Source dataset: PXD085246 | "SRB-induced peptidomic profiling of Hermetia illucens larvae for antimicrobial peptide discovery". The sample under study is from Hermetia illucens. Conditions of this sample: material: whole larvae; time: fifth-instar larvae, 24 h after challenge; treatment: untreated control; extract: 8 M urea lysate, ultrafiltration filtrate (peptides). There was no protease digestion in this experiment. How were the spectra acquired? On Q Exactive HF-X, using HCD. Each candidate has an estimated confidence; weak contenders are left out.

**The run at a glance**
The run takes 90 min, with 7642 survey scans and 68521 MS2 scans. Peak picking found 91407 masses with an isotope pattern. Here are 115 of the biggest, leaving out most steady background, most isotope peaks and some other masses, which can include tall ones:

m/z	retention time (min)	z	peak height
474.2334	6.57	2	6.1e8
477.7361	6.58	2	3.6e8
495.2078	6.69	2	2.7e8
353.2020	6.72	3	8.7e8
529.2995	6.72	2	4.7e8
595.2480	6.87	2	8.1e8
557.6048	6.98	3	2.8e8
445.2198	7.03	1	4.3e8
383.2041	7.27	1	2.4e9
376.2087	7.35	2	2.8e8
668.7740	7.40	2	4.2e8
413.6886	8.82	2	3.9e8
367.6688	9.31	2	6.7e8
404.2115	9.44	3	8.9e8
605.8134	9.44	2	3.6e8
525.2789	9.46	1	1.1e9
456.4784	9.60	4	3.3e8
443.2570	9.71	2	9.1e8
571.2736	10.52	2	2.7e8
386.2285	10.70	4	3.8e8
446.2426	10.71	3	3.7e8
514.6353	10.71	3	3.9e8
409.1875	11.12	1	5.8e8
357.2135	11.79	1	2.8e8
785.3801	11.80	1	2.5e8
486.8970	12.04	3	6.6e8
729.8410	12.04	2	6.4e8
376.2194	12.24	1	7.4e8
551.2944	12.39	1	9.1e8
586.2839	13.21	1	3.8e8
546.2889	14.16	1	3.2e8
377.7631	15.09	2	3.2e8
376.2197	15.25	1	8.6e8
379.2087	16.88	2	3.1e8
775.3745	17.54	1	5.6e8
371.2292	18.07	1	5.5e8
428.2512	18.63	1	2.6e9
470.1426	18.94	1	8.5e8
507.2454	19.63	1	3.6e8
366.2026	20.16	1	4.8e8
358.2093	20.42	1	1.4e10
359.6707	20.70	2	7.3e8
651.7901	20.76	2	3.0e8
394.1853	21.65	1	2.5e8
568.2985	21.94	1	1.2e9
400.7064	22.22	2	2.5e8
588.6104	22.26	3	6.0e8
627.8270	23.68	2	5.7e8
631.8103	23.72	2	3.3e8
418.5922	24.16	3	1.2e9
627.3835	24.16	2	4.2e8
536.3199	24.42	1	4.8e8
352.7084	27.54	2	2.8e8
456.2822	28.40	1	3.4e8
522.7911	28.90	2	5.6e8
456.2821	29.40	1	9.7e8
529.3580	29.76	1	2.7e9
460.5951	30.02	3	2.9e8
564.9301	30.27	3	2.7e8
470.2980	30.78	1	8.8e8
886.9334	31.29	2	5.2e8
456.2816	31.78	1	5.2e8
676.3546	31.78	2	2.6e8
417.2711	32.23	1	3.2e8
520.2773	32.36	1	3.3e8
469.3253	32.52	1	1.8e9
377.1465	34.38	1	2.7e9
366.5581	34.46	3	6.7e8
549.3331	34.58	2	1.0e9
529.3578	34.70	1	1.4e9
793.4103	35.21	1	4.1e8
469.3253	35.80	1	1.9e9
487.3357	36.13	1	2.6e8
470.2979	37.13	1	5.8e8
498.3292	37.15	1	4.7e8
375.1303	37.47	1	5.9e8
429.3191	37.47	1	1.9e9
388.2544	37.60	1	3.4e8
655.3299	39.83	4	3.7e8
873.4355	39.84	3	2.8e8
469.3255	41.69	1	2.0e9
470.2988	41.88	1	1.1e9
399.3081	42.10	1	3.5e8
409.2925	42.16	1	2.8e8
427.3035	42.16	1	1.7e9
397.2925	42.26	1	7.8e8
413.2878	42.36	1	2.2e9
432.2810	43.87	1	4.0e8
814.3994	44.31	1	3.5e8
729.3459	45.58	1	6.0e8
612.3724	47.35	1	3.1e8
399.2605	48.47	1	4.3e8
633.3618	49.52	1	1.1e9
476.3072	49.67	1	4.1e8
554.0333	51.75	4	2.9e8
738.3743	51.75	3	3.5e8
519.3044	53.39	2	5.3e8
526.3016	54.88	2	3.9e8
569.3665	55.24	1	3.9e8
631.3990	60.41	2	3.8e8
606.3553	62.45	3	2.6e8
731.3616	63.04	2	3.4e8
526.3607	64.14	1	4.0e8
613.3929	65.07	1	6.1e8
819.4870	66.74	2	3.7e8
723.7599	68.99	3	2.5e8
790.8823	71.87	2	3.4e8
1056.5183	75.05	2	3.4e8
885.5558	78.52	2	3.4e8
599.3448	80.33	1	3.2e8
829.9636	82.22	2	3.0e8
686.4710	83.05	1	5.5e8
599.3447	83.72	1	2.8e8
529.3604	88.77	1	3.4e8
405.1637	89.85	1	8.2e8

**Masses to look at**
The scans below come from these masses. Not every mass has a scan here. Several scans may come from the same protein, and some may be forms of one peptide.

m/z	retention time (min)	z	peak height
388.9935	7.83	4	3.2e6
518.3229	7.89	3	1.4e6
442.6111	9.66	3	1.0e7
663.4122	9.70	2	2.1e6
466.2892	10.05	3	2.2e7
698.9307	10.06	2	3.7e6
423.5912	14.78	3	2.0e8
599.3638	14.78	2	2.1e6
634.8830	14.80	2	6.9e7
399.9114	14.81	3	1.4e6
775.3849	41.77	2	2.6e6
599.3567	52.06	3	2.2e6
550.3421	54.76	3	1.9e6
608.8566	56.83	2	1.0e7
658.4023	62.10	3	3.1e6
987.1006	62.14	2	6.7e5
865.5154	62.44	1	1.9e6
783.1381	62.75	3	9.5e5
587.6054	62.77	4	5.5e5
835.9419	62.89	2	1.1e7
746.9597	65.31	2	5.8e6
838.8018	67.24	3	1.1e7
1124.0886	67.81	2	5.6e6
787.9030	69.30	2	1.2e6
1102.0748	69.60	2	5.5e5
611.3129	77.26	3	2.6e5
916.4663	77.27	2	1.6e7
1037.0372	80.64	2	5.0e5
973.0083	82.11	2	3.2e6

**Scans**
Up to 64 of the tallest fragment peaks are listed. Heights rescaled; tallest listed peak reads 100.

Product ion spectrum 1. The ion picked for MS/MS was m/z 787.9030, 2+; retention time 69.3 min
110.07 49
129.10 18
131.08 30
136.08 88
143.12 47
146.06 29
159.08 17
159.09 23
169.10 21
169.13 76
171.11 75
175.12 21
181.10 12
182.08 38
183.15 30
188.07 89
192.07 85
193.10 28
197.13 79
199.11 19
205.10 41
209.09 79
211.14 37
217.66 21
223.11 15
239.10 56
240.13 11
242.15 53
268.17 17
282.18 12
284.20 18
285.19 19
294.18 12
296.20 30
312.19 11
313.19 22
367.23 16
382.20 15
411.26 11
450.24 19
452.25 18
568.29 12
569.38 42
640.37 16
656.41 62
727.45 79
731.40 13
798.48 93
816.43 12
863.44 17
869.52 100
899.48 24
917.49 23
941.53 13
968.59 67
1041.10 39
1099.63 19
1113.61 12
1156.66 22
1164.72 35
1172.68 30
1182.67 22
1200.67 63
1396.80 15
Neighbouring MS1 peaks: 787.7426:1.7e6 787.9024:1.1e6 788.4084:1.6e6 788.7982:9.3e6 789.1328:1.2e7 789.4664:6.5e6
Interpreted peaks: 182.08 y1, 239.10 y2, 171.11 b2, 242.15 b3, 313.19 b4, 143.12 a2, 285.19 a4, 136.08 Y immonium, 159.09 W immonium
First choice: LGAAPVGGAWASGAGLGY (90%)
Protein: Uncharacterized protein (HERILL_LOCUS8684, A0A7R8URU7)

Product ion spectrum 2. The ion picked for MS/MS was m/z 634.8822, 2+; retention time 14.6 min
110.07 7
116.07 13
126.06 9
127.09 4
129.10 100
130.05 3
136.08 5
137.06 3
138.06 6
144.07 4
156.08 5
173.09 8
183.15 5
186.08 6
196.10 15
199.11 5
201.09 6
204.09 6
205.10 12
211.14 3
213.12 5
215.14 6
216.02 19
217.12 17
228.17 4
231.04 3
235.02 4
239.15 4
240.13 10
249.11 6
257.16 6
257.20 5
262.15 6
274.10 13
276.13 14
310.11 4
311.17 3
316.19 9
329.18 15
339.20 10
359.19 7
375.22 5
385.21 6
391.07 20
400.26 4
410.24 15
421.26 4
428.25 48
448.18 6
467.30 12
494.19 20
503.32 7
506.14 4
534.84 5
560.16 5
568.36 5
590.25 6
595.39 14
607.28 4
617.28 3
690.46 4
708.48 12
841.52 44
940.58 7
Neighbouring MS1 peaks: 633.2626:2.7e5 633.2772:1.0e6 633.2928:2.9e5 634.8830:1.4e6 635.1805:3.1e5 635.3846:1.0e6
Interpreted peaks: 375.22 y3, 503.32 y4, 841.52 y7, 421.26 y7^2+, 940.58 y8, 534.84 y9^2+, 201.09 b2, 329.18 b3, 428.25 b4, 568.36 b10^2+, 311.17 b3-H2O, 410.24 b4-H2O, 173.09 a2, 400.26 a4, 339.20 internal PLQ, 467.30 internal PLQK, 595.39 internal PLQKK, 708.48 internal PLQKKL
First choice: AEKVPLQKKLD (99%)
Protein: Uncharacterized protein (HERILL_LOCUS8684, A0A7R8URU7)

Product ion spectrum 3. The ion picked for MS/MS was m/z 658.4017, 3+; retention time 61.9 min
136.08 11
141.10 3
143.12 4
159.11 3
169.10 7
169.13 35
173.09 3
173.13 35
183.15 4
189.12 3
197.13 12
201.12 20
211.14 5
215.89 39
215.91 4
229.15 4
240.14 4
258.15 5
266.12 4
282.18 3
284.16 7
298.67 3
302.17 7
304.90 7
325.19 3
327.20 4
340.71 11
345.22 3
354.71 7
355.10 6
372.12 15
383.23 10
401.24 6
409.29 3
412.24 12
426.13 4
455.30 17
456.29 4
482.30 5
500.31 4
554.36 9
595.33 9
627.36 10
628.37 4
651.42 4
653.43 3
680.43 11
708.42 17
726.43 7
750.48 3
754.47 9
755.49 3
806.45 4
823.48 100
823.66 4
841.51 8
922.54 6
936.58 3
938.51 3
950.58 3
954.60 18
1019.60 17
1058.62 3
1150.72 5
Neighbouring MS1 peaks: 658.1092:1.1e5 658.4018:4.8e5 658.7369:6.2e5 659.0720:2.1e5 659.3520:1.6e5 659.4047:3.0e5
Interpreted peaks: 229.15 y2, 627.36 y5, 726.43 y6, 823.48 y7, 412.24 y7^2+, 922.54 y8, 1019.60 y9, 936.58 y18^2+, 201.12 b2, 302.17 b3, 401.24 b4, 500.31 b5, 841.51 b9, 954.60 b10, 1150.72 b12, 211.14 y2-H2O, 325.19 y3-H2O, 806.45 y7-NH3, 284.16 b3-H2O, 383.23 b4-H2O, 482.30 b5-H2O, 173.13 a2, 169.13 internal PV-CO, 197.13 internal PV, 327.20 internal GVGI, 595.33 internal PVQRN, 708.42 internal PVQRNI
First choice: TVTVVKGVGIPVPVQRNIP (99%)
Protein: Uncharacterized protein (HERILL_LOCUS8684, A0A7R8URU7)

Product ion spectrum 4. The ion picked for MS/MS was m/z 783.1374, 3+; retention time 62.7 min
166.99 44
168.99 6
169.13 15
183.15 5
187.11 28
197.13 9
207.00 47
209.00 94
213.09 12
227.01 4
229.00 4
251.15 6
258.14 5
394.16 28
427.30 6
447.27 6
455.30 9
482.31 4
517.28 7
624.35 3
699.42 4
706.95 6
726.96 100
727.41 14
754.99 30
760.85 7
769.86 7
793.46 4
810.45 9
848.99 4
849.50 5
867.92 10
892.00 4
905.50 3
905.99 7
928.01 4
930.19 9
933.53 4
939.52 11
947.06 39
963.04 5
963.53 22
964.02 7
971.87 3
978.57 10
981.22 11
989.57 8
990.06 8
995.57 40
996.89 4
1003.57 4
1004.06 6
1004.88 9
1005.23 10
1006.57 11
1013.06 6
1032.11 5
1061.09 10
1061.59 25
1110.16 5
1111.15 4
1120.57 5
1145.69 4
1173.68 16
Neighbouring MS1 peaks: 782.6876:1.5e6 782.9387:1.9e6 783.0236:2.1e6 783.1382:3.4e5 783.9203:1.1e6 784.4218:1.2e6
Interpreted peaks: 482.31 y4, 793.46 y7, 989.57 y9, 848.99 y15^2+, 947.06 y17^2+, 1032.11 y19^2+, 1110.16 y21^2+, 455.30 b5, 427.30 a5, 849.50 y15^2+ 13C
First choice: KGVGIPVPVQRNIPVPVDRPIP (90%)
Protein: Uncharacterized protein (HERILL_LOCUS8684, A0A7R8URU7)

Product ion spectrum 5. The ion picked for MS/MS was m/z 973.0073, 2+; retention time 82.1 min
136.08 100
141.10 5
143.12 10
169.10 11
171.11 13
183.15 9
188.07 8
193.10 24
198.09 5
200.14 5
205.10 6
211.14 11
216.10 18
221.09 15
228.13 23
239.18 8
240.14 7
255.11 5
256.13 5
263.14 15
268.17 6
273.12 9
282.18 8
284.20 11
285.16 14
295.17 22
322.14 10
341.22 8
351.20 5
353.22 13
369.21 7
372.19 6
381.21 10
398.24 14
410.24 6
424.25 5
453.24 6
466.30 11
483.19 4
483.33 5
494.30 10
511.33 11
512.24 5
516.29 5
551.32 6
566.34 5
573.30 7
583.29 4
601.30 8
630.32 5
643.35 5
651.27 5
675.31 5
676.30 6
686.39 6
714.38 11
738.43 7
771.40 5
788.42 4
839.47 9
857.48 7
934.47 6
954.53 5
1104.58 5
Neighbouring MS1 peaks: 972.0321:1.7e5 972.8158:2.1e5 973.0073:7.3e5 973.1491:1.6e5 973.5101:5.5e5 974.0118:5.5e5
Interpreted peaks: 295.17 y2, 453.24 y4, 171.11 b2, 284.20 b3, 398.24 b4, 511.33 b5, 788.42 b8, 381.21 b4-NH3, 494.30 b5-NH3, 551.32 b6-NH3, 714.38 b7-NH3, 771.40 b8-NH3, 934.47 b9-NH3, 1104.58 b11-NH3, 143.12 a2, 483.33 a5, 255.11 internal NTG-H2O, 273.12 internal NTG, 285.16 internal NLG, 322.14 internal TGY, 341.22 internal LLN, 372.19 internal SGLN, 136.08 Y immonium
First choice: GLLNLGYGYGISGLNTGYL (90%)
Protein: Uncharacterized protein (HERILL_LOCUS8684, A0A7R8URU7)

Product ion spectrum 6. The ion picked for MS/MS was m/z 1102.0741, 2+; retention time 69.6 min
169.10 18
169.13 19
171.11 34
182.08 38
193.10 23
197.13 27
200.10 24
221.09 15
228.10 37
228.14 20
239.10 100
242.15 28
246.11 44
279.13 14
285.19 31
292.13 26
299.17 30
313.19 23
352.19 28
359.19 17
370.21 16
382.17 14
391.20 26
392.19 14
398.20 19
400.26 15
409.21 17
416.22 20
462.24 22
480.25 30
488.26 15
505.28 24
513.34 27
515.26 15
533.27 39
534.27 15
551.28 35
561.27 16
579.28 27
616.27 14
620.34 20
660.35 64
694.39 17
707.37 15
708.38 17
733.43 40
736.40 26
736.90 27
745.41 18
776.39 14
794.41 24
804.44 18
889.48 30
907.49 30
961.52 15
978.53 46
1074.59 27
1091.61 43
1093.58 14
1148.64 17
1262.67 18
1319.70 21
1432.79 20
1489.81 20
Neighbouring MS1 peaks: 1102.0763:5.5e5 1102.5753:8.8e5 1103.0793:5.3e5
Interpreted peaks: 182.08 y1, 239.10 y2, 352.19 y3, 409.21 y4, 480.25 y5, 551.28 y6, 246.11 b3, 359.19 b4, 416.22 b5, 579.28 b6, 707.37 b7, 794.41 b8, 907.49 b9, 978.53 b10, 1091.61 b11, 1262.67 b13, 1319.70 b14, 660.35 b14^2+, 1432.79 b15, 1489.81 b16, 745.41 b16^2+, 221.09 y2-H2O, 391.20 y4-H2O, 228.10 b3-H2O, 398.20 b5-H2O, 561.27 b6-H2O, 776.39 b8-H2O, 889.48 b9-H2O, 1074.59 b11-NH3, 708.38 b15-NH3^2+, 736.40 b16-H2O^2+, 736.90 b16-NH3^2+, 171.11 internal LG, 200.10 internal AAG, 228.14 internal GLG, 242.15 internal ALG, 292.13 internal GYA, 299.17 internal AGLG, 313.19 internal AAGL, 400.26 internal KSLA
First choice: SSALGYKSLALGNGLGYAAGLGY (99%)
Protein: Uncharacterized protein (HERILL_LOCUS8684, A0A7R8URU7)

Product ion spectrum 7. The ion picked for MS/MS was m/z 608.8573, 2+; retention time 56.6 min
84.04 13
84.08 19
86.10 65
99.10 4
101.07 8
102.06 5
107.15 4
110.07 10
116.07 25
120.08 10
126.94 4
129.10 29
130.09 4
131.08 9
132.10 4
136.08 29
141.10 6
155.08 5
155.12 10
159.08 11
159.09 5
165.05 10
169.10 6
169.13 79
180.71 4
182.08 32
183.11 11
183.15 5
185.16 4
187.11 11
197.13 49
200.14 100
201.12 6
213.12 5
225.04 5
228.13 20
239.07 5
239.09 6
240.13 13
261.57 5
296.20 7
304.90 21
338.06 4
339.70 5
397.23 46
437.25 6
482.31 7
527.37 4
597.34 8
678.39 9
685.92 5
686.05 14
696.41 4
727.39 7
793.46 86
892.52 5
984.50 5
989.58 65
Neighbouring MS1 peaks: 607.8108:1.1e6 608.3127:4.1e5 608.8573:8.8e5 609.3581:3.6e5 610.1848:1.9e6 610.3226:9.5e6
Relative to scan 4, the neutral mass is about 1130.69 Da lighter. The peaks in common include scan 4's y4, y7 and y9.
Interpreted peaks: 116.07 y1, 482.31 y4, 597.34 y5, 696.41 y6, 793.46 y7, 397.23 y7^2+, 892.52 y8, 989.58 y9, 228.13 b2, 678.39 y6-H2O, 339.70 y6-H2O^2+, 437.25 b8-H2O^2+, 200.14 a2, 169.13 internal PV-CO, 197.13 internal PV, 296.20 internal VPV, 86.10 L/I immonium
First choice: NIPVPVDRPIP (99%)
Protein: Uncharacterized protein (HERILL_LOCUS8684, A0A7R8URU7)

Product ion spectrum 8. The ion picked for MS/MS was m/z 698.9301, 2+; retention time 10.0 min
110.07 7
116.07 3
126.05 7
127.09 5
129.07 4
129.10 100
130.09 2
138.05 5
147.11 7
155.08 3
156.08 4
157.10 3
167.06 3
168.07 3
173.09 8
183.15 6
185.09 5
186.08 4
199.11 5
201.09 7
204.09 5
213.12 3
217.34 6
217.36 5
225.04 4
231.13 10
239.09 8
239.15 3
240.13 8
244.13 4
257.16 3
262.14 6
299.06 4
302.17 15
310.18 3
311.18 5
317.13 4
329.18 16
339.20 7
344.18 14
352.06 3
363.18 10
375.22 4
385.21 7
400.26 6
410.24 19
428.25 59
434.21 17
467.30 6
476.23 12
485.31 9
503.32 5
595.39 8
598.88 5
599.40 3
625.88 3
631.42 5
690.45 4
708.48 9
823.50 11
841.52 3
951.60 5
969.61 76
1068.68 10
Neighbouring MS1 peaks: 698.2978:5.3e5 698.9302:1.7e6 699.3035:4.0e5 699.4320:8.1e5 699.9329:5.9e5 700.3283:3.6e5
Relative to scan 2, the neutral mass is about 128.10 Da heavier. Shared peaks include scan 2's b2, b3 and b4. Moved by the same mass, divided by the ion's charge: scan 2's y3 to 503.32 (y4 here), y4 to 631.42 (y5 here), y7 to 969.61 (y8 here), y7^2+ to 485.31 (y8^2+ here), y8 to 1068.68 (y9 here).
Interpreted peaks: 147.11 y1, 262.14 y2, 375.22 y3, 503.32 y4, 631.42 y5, 969.61 y8, 485.31 y8^2+, 1068.68 y9, 598.88 y10^2+, 201.09 b2, 329.18 b3, 428.25 b4, 625.88 b11^2+, 129.10 y1-H2O, 130.09 y1-NH3, 244.13 y2-H2O, 951.60 y8-H2O, 311.18 b3-H2O, 410.24 b4-H2O, 173.09 a2, 400.26 a4, 257.16 internal QK, 339.20 internal PLQ, 467.30 internal PLQK, 595.39 internal PLQKK, 708.48 internal PLQKKL
First choice: AEKVPLQKKLDK (99%)
Protein: Uncharacterized protein (HERILL_LOCUS8684, A0A7R8URU7)

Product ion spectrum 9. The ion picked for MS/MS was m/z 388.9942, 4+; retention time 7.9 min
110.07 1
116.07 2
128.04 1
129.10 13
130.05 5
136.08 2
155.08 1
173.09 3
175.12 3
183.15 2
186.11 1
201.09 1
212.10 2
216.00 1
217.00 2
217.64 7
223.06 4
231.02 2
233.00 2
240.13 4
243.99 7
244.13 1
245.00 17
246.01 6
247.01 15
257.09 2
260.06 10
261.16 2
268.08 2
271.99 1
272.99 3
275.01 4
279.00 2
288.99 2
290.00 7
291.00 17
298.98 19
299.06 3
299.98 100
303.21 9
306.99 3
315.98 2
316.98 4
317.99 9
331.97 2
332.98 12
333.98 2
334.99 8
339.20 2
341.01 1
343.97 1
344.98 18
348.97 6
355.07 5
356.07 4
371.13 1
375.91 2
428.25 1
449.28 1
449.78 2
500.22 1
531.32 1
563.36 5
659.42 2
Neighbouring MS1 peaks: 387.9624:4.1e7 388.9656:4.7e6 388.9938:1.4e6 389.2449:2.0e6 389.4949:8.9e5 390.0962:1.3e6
Relative to scan 8, the neutral mass is about 156.10 Da heavier. The peaks in common include scan 8's b2 and b4. Shifted by that mass, divided by the ion's charge: scan 8's y1 to 303.21 (y2 here), y3 to 531.32 (y4 here), y4 to 659.42 (y5 here), y8^2+ to 563.36 (y9^2+ here).
Interpreted peaks: 175.12 y1, 303.21 y2, 531.32 y4, 659.42 y5, 563.36 y9^2+, 375.91 y9^3+, 201.09 b2, 428.25 b4, 449.28 y7-H2O^2+, 449.78 y7-NH3^2+, 173.09 a2
First choice: AEKVPLQKKLDKR (90%)
Protein: Uncharacterized protein (HERILL_LOCUS8684, A0A7R8URU7)

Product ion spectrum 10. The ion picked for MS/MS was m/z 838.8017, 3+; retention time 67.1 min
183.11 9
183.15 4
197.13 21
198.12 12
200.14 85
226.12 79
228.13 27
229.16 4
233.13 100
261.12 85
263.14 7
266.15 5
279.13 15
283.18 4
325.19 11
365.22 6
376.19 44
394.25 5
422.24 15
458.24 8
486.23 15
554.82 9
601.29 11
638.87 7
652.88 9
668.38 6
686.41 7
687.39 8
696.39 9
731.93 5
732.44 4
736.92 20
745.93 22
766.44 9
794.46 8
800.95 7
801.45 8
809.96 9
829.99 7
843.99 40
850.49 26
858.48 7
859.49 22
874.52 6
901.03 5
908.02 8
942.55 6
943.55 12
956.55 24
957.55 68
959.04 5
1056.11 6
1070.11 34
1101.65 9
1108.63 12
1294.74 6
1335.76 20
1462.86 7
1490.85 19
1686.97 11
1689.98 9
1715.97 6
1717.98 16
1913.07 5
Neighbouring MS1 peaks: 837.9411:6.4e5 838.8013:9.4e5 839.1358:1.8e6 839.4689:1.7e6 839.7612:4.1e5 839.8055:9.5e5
Interpreted peaks: 279.13 y2, 376.19 y3, 601.29 y5, 228.13 b2, 325.19 b3, 1101.65 b10, 1335.76 b12, 668.38 b12^2+, 766.44 b14^2+, 809.96 b15^2+, 1717.98 b16, 859.49 b16^2+, 908.02 b17^2+, 957.55 b18^2+, 1070.11 b20^2+, 261.12 y2-H2O, 486.23 y4-H2O, 800.95 b15-H2O^2+, 801.45 b15-NH3^2+, 850.49 b16-H2O^2+, 200.14 a2, 1689.98 a16, 422.24 internal PVPQ
First choice: NIPVPVDRPIPHPVSVPVPQPYP (99%)
Protein: Uncharacterized protein (HERILL_LOCUS8684, A0A7R8URU7)

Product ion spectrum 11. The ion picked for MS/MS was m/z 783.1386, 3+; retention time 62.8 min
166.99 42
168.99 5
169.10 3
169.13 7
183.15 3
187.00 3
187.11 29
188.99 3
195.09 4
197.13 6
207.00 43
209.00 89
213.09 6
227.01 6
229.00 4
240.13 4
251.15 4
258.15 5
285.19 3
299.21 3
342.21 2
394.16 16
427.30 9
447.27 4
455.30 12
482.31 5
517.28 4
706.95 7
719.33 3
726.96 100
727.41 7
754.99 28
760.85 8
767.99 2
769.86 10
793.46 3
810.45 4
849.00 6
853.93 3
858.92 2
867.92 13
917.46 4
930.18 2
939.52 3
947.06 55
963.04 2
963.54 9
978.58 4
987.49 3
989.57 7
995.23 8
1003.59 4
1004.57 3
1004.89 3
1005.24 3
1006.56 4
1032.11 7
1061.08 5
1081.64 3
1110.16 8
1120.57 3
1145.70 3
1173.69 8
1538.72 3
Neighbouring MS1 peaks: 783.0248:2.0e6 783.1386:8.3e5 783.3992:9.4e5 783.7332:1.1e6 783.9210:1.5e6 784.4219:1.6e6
Same precursor as scan 4 and at about the same time. Recurring here: scan 4's b5, y4, y7, y9, y15^2+, y17^2+, y19^2+ and y21^2+.
Interpreted peaks: 482.31 y4, 793.46 y7, 989.57 y9, 849.00 y15^2+, 947.06 y17^2+, 1003.59 y18^2+, 1032.11 y19^2+, 1081.64 y20^2+, 1110.16 y21^2+, 285.19 b3, 342.21 b4, 455.30 b5, 169.10 b2-NH3, 427.30 a5
First choice: KGVGIPVPVQRNIPVPVDRPIP (90%)
Protein: Uncharacterized protein (HERILL_LOCUS8684, A0A7R8URU7)

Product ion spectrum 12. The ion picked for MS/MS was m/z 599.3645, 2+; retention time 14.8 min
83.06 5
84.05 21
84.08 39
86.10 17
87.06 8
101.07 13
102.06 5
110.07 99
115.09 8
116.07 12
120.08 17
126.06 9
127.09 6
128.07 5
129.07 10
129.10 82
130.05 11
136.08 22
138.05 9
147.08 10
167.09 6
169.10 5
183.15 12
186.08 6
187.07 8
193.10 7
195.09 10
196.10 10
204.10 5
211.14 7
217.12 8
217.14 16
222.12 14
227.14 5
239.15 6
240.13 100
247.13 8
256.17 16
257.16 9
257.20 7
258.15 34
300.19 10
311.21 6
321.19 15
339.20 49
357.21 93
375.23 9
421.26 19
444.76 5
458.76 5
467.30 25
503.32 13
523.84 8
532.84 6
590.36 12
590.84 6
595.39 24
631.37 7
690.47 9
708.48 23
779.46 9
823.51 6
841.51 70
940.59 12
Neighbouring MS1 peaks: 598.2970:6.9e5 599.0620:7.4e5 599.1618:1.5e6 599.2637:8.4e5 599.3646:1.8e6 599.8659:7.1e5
Against scan 2, the neutral mass is about 71.04 Da lighter. Shared peaks include scan 2's y3, y4, y7, y7^2+ and y8. Moved by the same mass, divided by the ion's charge: scan 2's b3 to 258.15 (b2 here), b4 to 357.21 (b3 here), b10^2+ to 532.84 (b9^2+ here).
Interpreted peaks: 247.13 y2, 375.23 y3, 503.32 y4, 631.37 y5, 841.51 y7, 421.26 y7^2+, 940.59 y8, 258.15 b2, 357.21 b3, 823.51 b7, 532.84 b9^2+, 240.13 b2-H2O, 339.20 b3-H2O, 467.30 b8-H2O^2+, 523.84 b9-H2O^2+, 102.06 a1, 590.36 precursor-H2O^2+, 183.15 internal PL-CO, 211.14 internal PL, 257.16 internal QK, 257.20 internal KK, 595.39 internal PLQKK, 708.48 internal PLQKKL, 84.05 E-H2O immonium, 84.08 K-NH3 immonium, 86.10 L/I immonium, 101.07 Q immonium
First choice: EKVPLQKKLD (99%)
Protein: Uncharacterized protein (HERILL_LOCUS8684, A0A7R8URU7)

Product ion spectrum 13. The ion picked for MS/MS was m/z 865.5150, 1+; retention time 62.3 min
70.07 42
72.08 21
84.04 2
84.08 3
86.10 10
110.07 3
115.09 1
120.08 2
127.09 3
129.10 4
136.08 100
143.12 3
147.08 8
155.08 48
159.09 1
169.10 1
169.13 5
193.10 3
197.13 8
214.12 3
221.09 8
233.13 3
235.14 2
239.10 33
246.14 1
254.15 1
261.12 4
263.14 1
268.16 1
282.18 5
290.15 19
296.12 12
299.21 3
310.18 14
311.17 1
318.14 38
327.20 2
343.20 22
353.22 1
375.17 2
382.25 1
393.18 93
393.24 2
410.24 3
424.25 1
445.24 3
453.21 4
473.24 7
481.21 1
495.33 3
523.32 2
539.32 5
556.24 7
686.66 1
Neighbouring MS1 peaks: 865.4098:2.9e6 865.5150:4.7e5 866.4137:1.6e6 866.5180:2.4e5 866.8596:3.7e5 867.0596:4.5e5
Interpreted peaks: 147.08 y1, 246.14 y2, 343.20 y3, 539.32 y5, 214.12 b3, 327.20 b4, 424.25 b5, 523.32 b6, 129.10 a2, 299.21 a4, 495.33 a6, 268.16 internal GIP, 70.07 P immonium, 72.08 V immonium, 84.04 Q-NH3 immonium, 86.10 L/I immonium
First choice: GVGIPVPVQ (90%)
Protein: Uncharacterized protein (HERILL_LOCUS8684, A0A7R8URU7)

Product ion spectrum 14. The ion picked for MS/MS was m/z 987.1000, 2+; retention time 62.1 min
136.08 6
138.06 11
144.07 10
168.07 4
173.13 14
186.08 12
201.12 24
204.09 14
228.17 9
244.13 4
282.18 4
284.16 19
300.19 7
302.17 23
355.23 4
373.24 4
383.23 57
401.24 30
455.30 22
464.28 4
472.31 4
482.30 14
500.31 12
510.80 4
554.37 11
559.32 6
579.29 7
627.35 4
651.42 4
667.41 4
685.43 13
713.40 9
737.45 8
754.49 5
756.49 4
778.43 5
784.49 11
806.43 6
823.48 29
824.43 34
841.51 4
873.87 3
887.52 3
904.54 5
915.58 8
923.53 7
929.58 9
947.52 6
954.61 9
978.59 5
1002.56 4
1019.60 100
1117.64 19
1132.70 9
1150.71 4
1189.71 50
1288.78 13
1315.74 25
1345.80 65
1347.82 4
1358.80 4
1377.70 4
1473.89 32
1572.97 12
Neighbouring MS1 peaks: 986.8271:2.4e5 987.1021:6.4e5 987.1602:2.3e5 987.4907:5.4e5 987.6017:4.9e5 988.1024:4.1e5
The same neutral mass as scan 3, in a different charge state and at about the same time. Shared peaks include that scan's b3, b4, b5, b9, b10, b12, y7 and y9.
Interpreted peaks: 823.48 y7, 1019.60 y9, 1132.70 y10, 1189.71 y11, 1288.78 y12, 1345.80 y13, 1473.89 y14, 737.45 y14^2+, 1572.97 y15, 201.12 b2, 302.17 b3, 401.24 b4, 500.31 b5, 685.43 b7, 784.49 b8, 841.51 b9, 954.61 b10, 1150.71 b12, 929.58 b18^2+, 284.16 b3-H2O, 383.23 b4-H2O, 482.30 b5-H2O, 667.41 b7-H2O, 173.13 a2, 373.24 a4, 472.31 a5, 756.49 a8, 978.59 precursor-NH3^2+, 228.17 internal VK, 282.18 internal VTV-H2O, 300.19 internal VTV
First choice: TVTVVKGVGIPVPVQRNIP (99%)
Protein: Uncharacterized protein (HERILL_LOCUS8684, A0A7R8URU7)

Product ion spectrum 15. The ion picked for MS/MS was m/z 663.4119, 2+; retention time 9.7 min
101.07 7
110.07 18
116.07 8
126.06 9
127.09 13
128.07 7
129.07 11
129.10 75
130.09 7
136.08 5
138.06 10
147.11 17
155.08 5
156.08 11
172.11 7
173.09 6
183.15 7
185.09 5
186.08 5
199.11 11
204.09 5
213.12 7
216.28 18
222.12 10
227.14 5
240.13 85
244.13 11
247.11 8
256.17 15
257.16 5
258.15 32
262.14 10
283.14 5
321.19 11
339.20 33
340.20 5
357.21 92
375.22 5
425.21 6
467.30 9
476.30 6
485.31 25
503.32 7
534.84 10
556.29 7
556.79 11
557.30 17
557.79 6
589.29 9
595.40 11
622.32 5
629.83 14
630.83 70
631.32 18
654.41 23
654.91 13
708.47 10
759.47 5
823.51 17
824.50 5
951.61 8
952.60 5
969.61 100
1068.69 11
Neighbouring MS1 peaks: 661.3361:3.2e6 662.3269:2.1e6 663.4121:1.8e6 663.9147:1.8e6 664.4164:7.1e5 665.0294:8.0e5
Against scan 8, this peptide measures about 71.04 Da lighter. Recurring here: that scan's y1, y2, y3, y4, y8, y8^2+ and y9. Shifted by that mass: scan 8's b3 to 258.15 (b2 here), b4 to 357.21 (b3 here).
Interpreted peaks: 147.11 y1, 262.14 y2, 375.22 y3, 503.32 y4, 759.47 y6, 969.61 y8, 485.31 y8^2+, 1068.69 y9, 534.84 y9^2+, 258.15 b2, 357.21 b3, 823.51 b7, 951.61 b8, 476.30 b8^2+, 129.10 y1-H2O, 130.09 y1-NH3, 244.13 y2-H2O, 952.60 y8-NH3, 240.13 b2-H2O, 339.20 b3-H2O, 467.30 b8-H2O^2+, 654.41 precursor-H2O^2+, 654.91 precursor-NH3^2+, 257.16 internal QK, 595.40 internal PLQKK, 708.47 internal PLQKKL, 101.07 Q immonium
First choice: EKVPLQKKLDK (99%)
Protein: Uncharacterized protein (HERILL_LOCUS8684, A0A7R8URU7)

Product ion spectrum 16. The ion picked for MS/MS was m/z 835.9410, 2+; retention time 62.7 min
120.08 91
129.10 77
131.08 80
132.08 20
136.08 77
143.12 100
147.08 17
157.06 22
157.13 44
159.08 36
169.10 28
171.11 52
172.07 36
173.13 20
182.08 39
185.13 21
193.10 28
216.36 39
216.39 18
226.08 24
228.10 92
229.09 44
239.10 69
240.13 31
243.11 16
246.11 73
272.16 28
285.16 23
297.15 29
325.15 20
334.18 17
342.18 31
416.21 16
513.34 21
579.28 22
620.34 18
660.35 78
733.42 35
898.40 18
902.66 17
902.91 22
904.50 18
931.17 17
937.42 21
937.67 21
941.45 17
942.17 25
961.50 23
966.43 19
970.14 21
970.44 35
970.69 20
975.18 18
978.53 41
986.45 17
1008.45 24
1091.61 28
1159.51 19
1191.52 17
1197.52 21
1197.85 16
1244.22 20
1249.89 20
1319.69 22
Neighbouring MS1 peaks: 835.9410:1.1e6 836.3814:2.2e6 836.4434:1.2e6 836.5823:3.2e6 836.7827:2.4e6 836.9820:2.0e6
Against scan 6, the neutral mass is about 532.27 Da lighter. Shared peaks include scan 6's b5, b6, b10, b11, b14, b14^2+, y1 and y2.
Interpreted peaks: 182.08 y1, 239.10 y2, 246.11 b3, 416.21 b5, 579.28 b6, 978.53 b10, 1091.61 b11, 1319.69 b14, 660.35 b14^2+, 334.18 y3-H2O, 157.06 b2-H2O, 228.10 b3-H2O, 961.50 b10-NH3, 147.08 a2, 229.09 internal GNG, 272.16 internal SAL, 285.16 internal LGN, 342.18 internal LGNG, 136.08 Y immonium
First choice: SSALGYKSLALGNGLGY (99%)
Protein: Uncharacterized protein (HERILL_LOCUS8684, A0A7R8URU7)

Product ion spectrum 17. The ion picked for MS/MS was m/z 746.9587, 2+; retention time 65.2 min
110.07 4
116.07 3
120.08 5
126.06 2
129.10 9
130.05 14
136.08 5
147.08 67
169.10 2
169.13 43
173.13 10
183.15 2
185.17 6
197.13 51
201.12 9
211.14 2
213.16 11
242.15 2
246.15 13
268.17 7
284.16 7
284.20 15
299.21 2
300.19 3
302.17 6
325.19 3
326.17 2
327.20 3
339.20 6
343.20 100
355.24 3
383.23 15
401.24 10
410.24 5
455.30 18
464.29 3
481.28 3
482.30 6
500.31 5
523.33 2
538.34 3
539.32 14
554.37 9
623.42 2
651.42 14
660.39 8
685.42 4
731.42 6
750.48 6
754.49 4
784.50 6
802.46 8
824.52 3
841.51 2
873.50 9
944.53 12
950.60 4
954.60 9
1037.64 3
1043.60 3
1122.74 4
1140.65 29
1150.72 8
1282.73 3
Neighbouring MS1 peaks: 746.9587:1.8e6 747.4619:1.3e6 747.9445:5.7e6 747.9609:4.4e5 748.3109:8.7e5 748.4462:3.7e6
Relative to scan 3, this peptide measures about 480.28 Da lighter. The peaks in common include that scan's b2, b3, b4, b5, b9, b10 and b12. Moved by the same mass: that scan's y5 to 147.08 (y1 here), y6 to 246.15 (y2 here), y7 to 343.20 (y3 here), y9 to 539.32 (y5 here).
Interpreted peaks: 147.08 y1, 246.15 y2, 343.20 y3, 539.32 y5, 201.12 b2, 302.17 b3, 401.24 b4, 500.31 b5, 685.42 b7, 784.50 b8, 841.51 b9, 954.60 b10, 1150.72 b12, 130.05 y1-NH3, 325.19 y3-H2O, 326.17 y3-NH3, 284.16 b3-H2O, 383.23 b4-H2O, 482.30 b5-H2O, 173.13 a2, 169.13 internal PV-CO, 183.15 internal IP-CO, 197.13 internal PV, 211.14 internal IP, 268.17 internal GIP, 300.19 internal VTV, 327.20 internal GVGI
First choice: TVTVVKGVGIPVPVQ (99%)
Protein: Uncharacterized protein (HERILL_LOCUS8684, A0A7R8URU7)
Probably co-isolated: LVAAPVAAAAPVFAAR, charge 2, m/z 747.94; its peaks: 213.16 b2, 284.20 b3, 355.24 b4, 660.39 y6, 731.42 y7, 802.46 y8, 873.50 y9, 944.53 y10, 1043.60 y11, 1140.65 y12, 1282.73 y14

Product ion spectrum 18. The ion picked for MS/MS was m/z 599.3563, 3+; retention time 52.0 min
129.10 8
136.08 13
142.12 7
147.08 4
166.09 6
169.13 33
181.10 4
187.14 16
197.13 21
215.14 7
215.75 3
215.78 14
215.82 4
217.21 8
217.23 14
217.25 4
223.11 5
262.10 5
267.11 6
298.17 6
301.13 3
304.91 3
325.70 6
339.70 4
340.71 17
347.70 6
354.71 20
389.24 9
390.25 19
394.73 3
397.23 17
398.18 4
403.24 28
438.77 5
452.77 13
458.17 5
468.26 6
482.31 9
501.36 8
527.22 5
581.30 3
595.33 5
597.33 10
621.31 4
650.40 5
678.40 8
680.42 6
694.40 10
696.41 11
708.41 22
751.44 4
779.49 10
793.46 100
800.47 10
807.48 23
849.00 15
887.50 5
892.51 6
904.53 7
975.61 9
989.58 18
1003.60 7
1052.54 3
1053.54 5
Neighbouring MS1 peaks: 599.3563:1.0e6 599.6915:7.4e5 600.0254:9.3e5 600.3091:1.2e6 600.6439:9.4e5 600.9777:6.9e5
Relative to scan 4, this peptide measures about 551.34 Da lighter. Recurring here: that scan's y4, y7, y9 and y15^2+.
Interpreted peaks: 482.31 y4, 597.33 y5, 696.41 y6, 793.46 y7, 397.23 y7^2+, 989.58 y9, 800.47 y14^2+, 849.00 y15^2+, 197.13 b2, 694.40 b6, 347.70 b6^2+, 807.48 b7, 904.53 b8, 452.77 b8^2+, 1003.60 b9, 678.40 y6-H2O, 339.70 y6-H2O^2+, 887.50 b8-NH3, 169.13 a2, 779.49 a7, 975.61 a9, 468.26 internal PVDR, 595.33 internal PVQRN, 708.41 internal PVQRNI
First choice: VPVQRNIPVPVDRPIP (99%)
Protein: Uncharacterized protein (HERILL_LOCUS8684, A0A7R8URU7)

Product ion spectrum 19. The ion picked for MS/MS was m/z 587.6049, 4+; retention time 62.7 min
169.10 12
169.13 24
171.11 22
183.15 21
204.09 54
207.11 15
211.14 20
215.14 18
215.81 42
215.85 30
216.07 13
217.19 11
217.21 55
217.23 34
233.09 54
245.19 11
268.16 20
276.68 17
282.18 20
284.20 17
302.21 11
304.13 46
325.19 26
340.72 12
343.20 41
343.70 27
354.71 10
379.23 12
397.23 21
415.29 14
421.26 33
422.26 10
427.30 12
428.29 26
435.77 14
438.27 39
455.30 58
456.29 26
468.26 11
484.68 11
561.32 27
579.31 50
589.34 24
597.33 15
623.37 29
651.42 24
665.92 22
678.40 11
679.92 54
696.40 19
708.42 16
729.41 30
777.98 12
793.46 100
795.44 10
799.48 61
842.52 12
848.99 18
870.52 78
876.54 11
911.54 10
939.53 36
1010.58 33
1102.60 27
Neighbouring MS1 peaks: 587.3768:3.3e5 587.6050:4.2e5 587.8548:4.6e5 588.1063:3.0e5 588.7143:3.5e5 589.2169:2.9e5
Same neutral mass as scan 4, in a different charge state and at about the same time. Shared peaks include that scan's b5, y7 and y15^2+.
Interpreted peaks: 597.33 y5, 696.40 y6, 793.46 y7, 397.23 y7^2+, 848.99 y15^2+, 455.30 b5, 276.68 b6^2+, 651.42 b7, 623.37 b12^2+, 679.92 b13^2+, 777.98 b15^2+, 211.14 y2-H2O, 678.40 y6-H2O, 169.10 b2-NH3, 268.16 b3-NH3, 325.19 b4-NH3, 438.27 b5-NH3, 427.30 a5, 468.26 internal PVDR, 708.42 internal PVQRNI
First choice: KGVGIPVPVQRNIPVPVDRPIP (90%)
Protein: Uncharacterized protein (HERILL_LOCUS8684, A0A7R8URU7)

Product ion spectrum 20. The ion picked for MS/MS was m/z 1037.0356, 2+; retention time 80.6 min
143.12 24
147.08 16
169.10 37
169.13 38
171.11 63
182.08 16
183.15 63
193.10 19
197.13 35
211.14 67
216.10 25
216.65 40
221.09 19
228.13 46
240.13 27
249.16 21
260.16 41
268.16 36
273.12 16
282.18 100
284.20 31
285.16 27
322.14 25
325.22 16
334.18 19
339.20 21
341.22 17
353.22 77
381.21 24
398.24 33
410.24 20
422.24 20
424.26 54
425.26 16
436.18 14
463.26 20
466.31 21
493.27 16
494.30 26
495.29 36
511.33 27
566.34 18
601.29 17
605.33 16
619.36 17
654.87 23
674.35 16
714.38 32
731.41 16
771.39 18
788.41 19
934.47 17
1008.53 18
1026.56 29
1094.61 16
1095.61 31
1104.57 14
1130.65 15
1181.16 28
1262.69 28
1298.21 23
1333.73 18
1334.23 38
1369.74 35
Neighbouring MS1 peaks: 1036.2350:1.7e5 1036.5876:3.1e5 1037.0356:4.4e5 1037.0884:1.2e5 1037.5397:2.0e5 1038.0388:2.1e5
Compared with scan 5, the neutral mass is about 128.06 Da heavier. The peaks in common include scan 5's b2, b3, b4 and b5.
Interpreted peaks: 147.08 y2, 260.16 y3, 171.11 b2, 284.20 b3, 398.24 b4, 511.33 b5, 731.41 b7, 381.21 b4-NH3, 494.30 b5-NH3, 714.38 b7-NH3, 934.47 b9-NH3, 1104.57 b11-NH3, 143.12 a2, 273.12 internal NTG, 285.16 internal NLG, 322.14 internal TGY, 334.18 internal LGY, 341.22 internal LLN, 436.18 internal NTGY
First choice: GLLNLGYGYGISGLNTGYLGA (90%)
Protein: Uncharacterized protein (HERILL_LOCUS8684, A0A7R8URU7)

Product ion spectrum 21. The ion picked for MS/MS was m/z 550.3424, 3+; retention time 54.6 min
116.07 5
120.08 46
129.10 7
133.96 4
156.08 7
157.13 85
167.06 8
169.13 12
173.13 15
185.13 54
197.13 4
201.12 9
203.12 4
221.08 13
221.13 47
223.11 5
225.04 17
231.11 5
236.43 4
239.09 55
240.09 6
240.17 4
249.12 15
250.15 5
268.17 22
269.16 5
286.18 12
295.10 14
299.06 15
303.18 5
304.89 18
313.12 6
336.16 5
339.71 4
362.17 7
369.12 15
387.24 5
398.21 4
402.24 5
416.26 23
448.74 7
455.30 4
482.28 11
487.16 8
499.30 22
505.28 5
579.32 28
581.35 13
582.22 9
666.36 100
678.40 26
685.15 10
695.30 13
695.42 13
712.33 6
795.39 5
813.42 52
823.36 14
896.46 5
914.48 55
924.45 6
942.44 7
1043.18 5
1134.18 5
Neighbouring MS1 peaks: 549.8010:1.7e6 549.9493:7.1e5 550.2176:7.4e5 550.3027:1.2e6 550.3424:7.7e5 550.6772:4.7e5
Interpreted peaks: 303.18 y2, 499.30 y4, 250.15 y4^2+, 695.42 y6, 201.12 b2, 581.35 y5-NH3, 173.13 a2
First choice: TVTVVKGVGIPVPVQR (35%)
Protein: Uncharacterized protein (HERILL_LOCUS8684, A0A7R8URU7), if the peptide is right

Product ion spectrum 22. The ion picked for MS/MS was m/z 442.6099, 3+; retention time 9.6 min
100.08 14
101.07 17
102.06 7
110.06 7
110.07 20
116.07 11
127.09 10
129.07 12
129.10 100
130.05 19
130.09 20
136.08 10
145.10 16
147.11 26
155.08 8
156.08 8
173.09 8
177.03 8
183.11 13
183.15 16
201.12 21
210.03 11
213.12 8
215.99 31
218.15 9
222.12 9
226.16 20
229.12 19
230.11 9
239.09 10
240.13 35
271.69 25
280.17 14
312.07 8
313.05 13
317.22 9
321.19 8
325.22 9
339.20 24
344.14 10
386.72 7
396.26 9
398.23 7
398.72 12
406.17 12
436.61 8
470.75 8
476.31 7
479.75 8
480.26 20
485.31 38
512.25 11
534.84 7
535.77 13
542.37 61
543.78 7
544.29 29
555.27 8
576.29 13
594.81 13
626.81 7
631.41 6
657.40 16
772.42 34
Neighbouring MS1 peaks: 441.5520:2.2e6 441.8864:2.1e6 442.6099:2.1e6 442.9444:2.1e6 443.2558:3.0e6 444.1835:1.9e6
The same neutral mass as scan 15, in a different charge state and at about the same time. Shared peaks include scan 15's b8^2+, y1, y8^2+ and y9^2+.
Interpreted peaks: 147.11 y1, 631.41 y5, 485.31 y8^2+, 534.84 y9^2+, 476.31 b8^2+, 129.10 y1-H2O, 130.09 y1-NH3, 240.13 b2-H2O, 339.20 b3-H2O, 102.06 a1, 436.61 precursor-H2O^3+, 101.07 Q immonium
First choice: EKVPLQKKLDK (99%)
Protein: Uncharacterized protein (HERILL_LOCUS8684, A0A7R8URU7)

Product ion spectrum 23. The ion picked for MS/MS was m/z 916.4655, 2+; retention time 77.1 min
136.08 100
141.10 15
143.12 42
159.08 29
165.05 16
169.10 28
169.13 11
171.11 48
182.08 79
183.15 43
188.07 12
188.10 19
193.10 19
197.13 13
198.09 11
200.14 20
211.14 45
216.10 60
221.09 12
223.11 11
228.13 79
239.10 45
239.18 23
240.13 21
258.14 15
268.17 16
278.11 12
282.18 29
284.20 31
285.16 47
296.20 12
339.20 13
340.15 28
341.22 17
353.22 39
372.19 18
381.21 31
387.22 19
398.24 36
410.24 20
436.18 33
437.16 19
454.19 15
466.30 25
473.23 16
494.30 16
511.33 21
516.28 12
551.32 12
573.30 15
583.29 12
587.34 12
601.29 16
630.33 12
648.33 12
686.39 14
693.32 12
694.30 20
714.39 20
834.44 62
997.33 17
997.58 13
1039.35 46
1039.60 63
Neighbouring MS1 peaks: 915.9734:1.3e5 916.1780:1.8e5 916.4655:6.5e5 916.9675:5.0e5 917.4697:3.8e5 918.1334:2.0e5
Relative to scan 5, the neutral mass is about 113.08 Da lighter. Recurring here: scan 5's b2, b3, b4 and b5. Shifted by that mass: that scan's y2 to 182.08 (y1 here), y4 to 340.15 (y3 here).
Interpreted peaks: 182.08 y1, 239.10 y2, 340.15 y3, 454.19 y4, 171.11 b2, 284.20 b3, 398.24 b4, 511.33 b5, 221.09 y2-H2O, 436.18 y4-H2O, 437.16 y4-NH3, 693.32 y7-H2O, 694.30 y7-NH3, 381.21 b4-NH3, 494.30 b5-NH3, 551.32 b6-NH3, 714.39 b7-NH3, 143.12 a2, 240.13 internal GIS-H2O, 258.14 internal GIS, 278.11 internal GYG, 285.16 internal NLG, 341.22 internal LLN, 372.19 internal SGLN, 136.08 Y immonium
First choice: GLLNLGYGYGISGLNTGY (90%)
Protein: Uncharacterized protein (HERILL_LOCUS8684, A0A7R8URU7)

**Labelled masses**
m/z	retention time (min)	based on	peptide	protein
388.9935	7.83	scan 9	AEKVPLQKKLDKR	Uncharacterized protein (A0A7R8URU7)
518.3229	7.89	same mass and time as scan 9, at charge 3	AEKVPLQKKLDKR	Uncharacterized protein (A0A7R8URU7)
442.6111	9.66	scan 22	EKVPLQKKLDK	Uncharacterized protein (A0A7R8URU7)
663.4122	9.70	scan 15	EKVPLQKKLDK	Uncharacterized protein (A0A7R8URU7)
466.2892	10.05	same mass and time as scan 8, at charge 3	AEKVPLQKKLDK	Uncharacterized protein (A0A7R8URU7)
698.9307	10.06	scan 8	AEKVPLQKKLDK	Uncharacterized protein (A0A7R8URU7)
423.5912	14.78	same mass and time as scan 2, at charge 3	AEKVPLQKKLD	Uncharacterized protein (A0A7R8URU7)
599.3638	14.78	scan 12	EKVPLQKKLD	Uncharacterized protein (A0A7R8URU7)
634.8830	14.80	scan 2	AEKVPLQKKLD	Uncharacterized protein (A0A7R8URU7)
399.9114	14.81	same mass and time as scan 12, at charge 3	EKVPLQKKLD	Uncharacterized protein (A0A7R8URU7)
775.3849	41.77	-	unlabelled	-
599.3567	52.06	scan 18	VPVQRNIPVPVDRPIP	Uncharacterized protein (A0A7R8URU7)
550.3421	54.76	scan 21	TVTVVKGVGIPVPVQR (only a guess)	Uncharacterized protein (A0A7R8URU7), if the peptide is right
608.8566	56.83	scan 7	NIPVPVDRPIP	Uncharacterized protein (A0A7R8URU7)
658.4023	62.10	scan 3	TVTVVKGVGIPVPVQRNIP	Uncharacterized protein (A0A7R8URU7)
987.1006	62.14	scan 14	TVTVVKGVGIPVPVQRNIP	Uncharacterized protein (A0A7R8URU7)
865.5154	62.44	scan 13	GVGIPVPVQ	Uncharacterized protein (A0A7R8URU7)
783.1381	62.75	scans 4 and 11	KGVGIPVPVQRNIPVPVDRPIP	Uncharacterized protein (A0A7R8URU7)
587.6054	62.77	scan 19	KGVGIPVPVQRNIPVPVDRPIP	Uncharacterized protein (A0A7R8URU7)
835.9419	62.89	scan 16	SSALGYKSLALGNGLGY	Uncharacterized protein (A0A7R8URU7)
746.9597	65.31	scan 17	TVTVVKGVGIPVPVQ	Uncharacterized protein (A0A7R8URU7)
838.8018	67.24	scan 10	NIPVPVDRPIPHPVSVPVPQPYP	Uncharacterized protein (A0A7R8URU7)
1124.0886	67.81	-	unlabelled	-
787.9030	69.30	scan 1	LGAAPVGGAWASGAGLGY	Uncharacterized protein (A0A7R8URU7)
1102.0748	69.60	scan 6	SSALGYKSLALGNGLGYAAGLGY	Uncharacterized protein (A0A7R8URU7)
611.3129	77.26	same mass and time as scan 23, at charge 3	GLLNLGYGYGISGLNTGY	Uncharacterized protein (A0A7R8URU7)
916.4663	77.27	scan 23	GLLNLGYGYGISGLNTGY	Uncharacterized protein (A0A7R8URU7)
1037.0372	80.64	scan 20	GLLNLGYGYGISGLNTGYLGA	Uncharacterized protein (A0A7R8URU7)
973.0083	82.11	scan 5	GLLNLGYGYGISGLNTGYL	Uncharacterized protein (A0A7R8URU7)

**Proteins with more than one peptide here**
- Scans 1, 2, 3, 4, 5, 6, 7, 8, 9, 10, 11, 12, 13, 14, 15, 16, 17, 18, 19, 20, 22 and 23: 18 peptides of Uncharacterized protein (HERILL_LOCUS8684, A0A7R8URU7). These scans cover residues 17-88 and 148-186 of its 577 residues. Scan 21 may belong here too.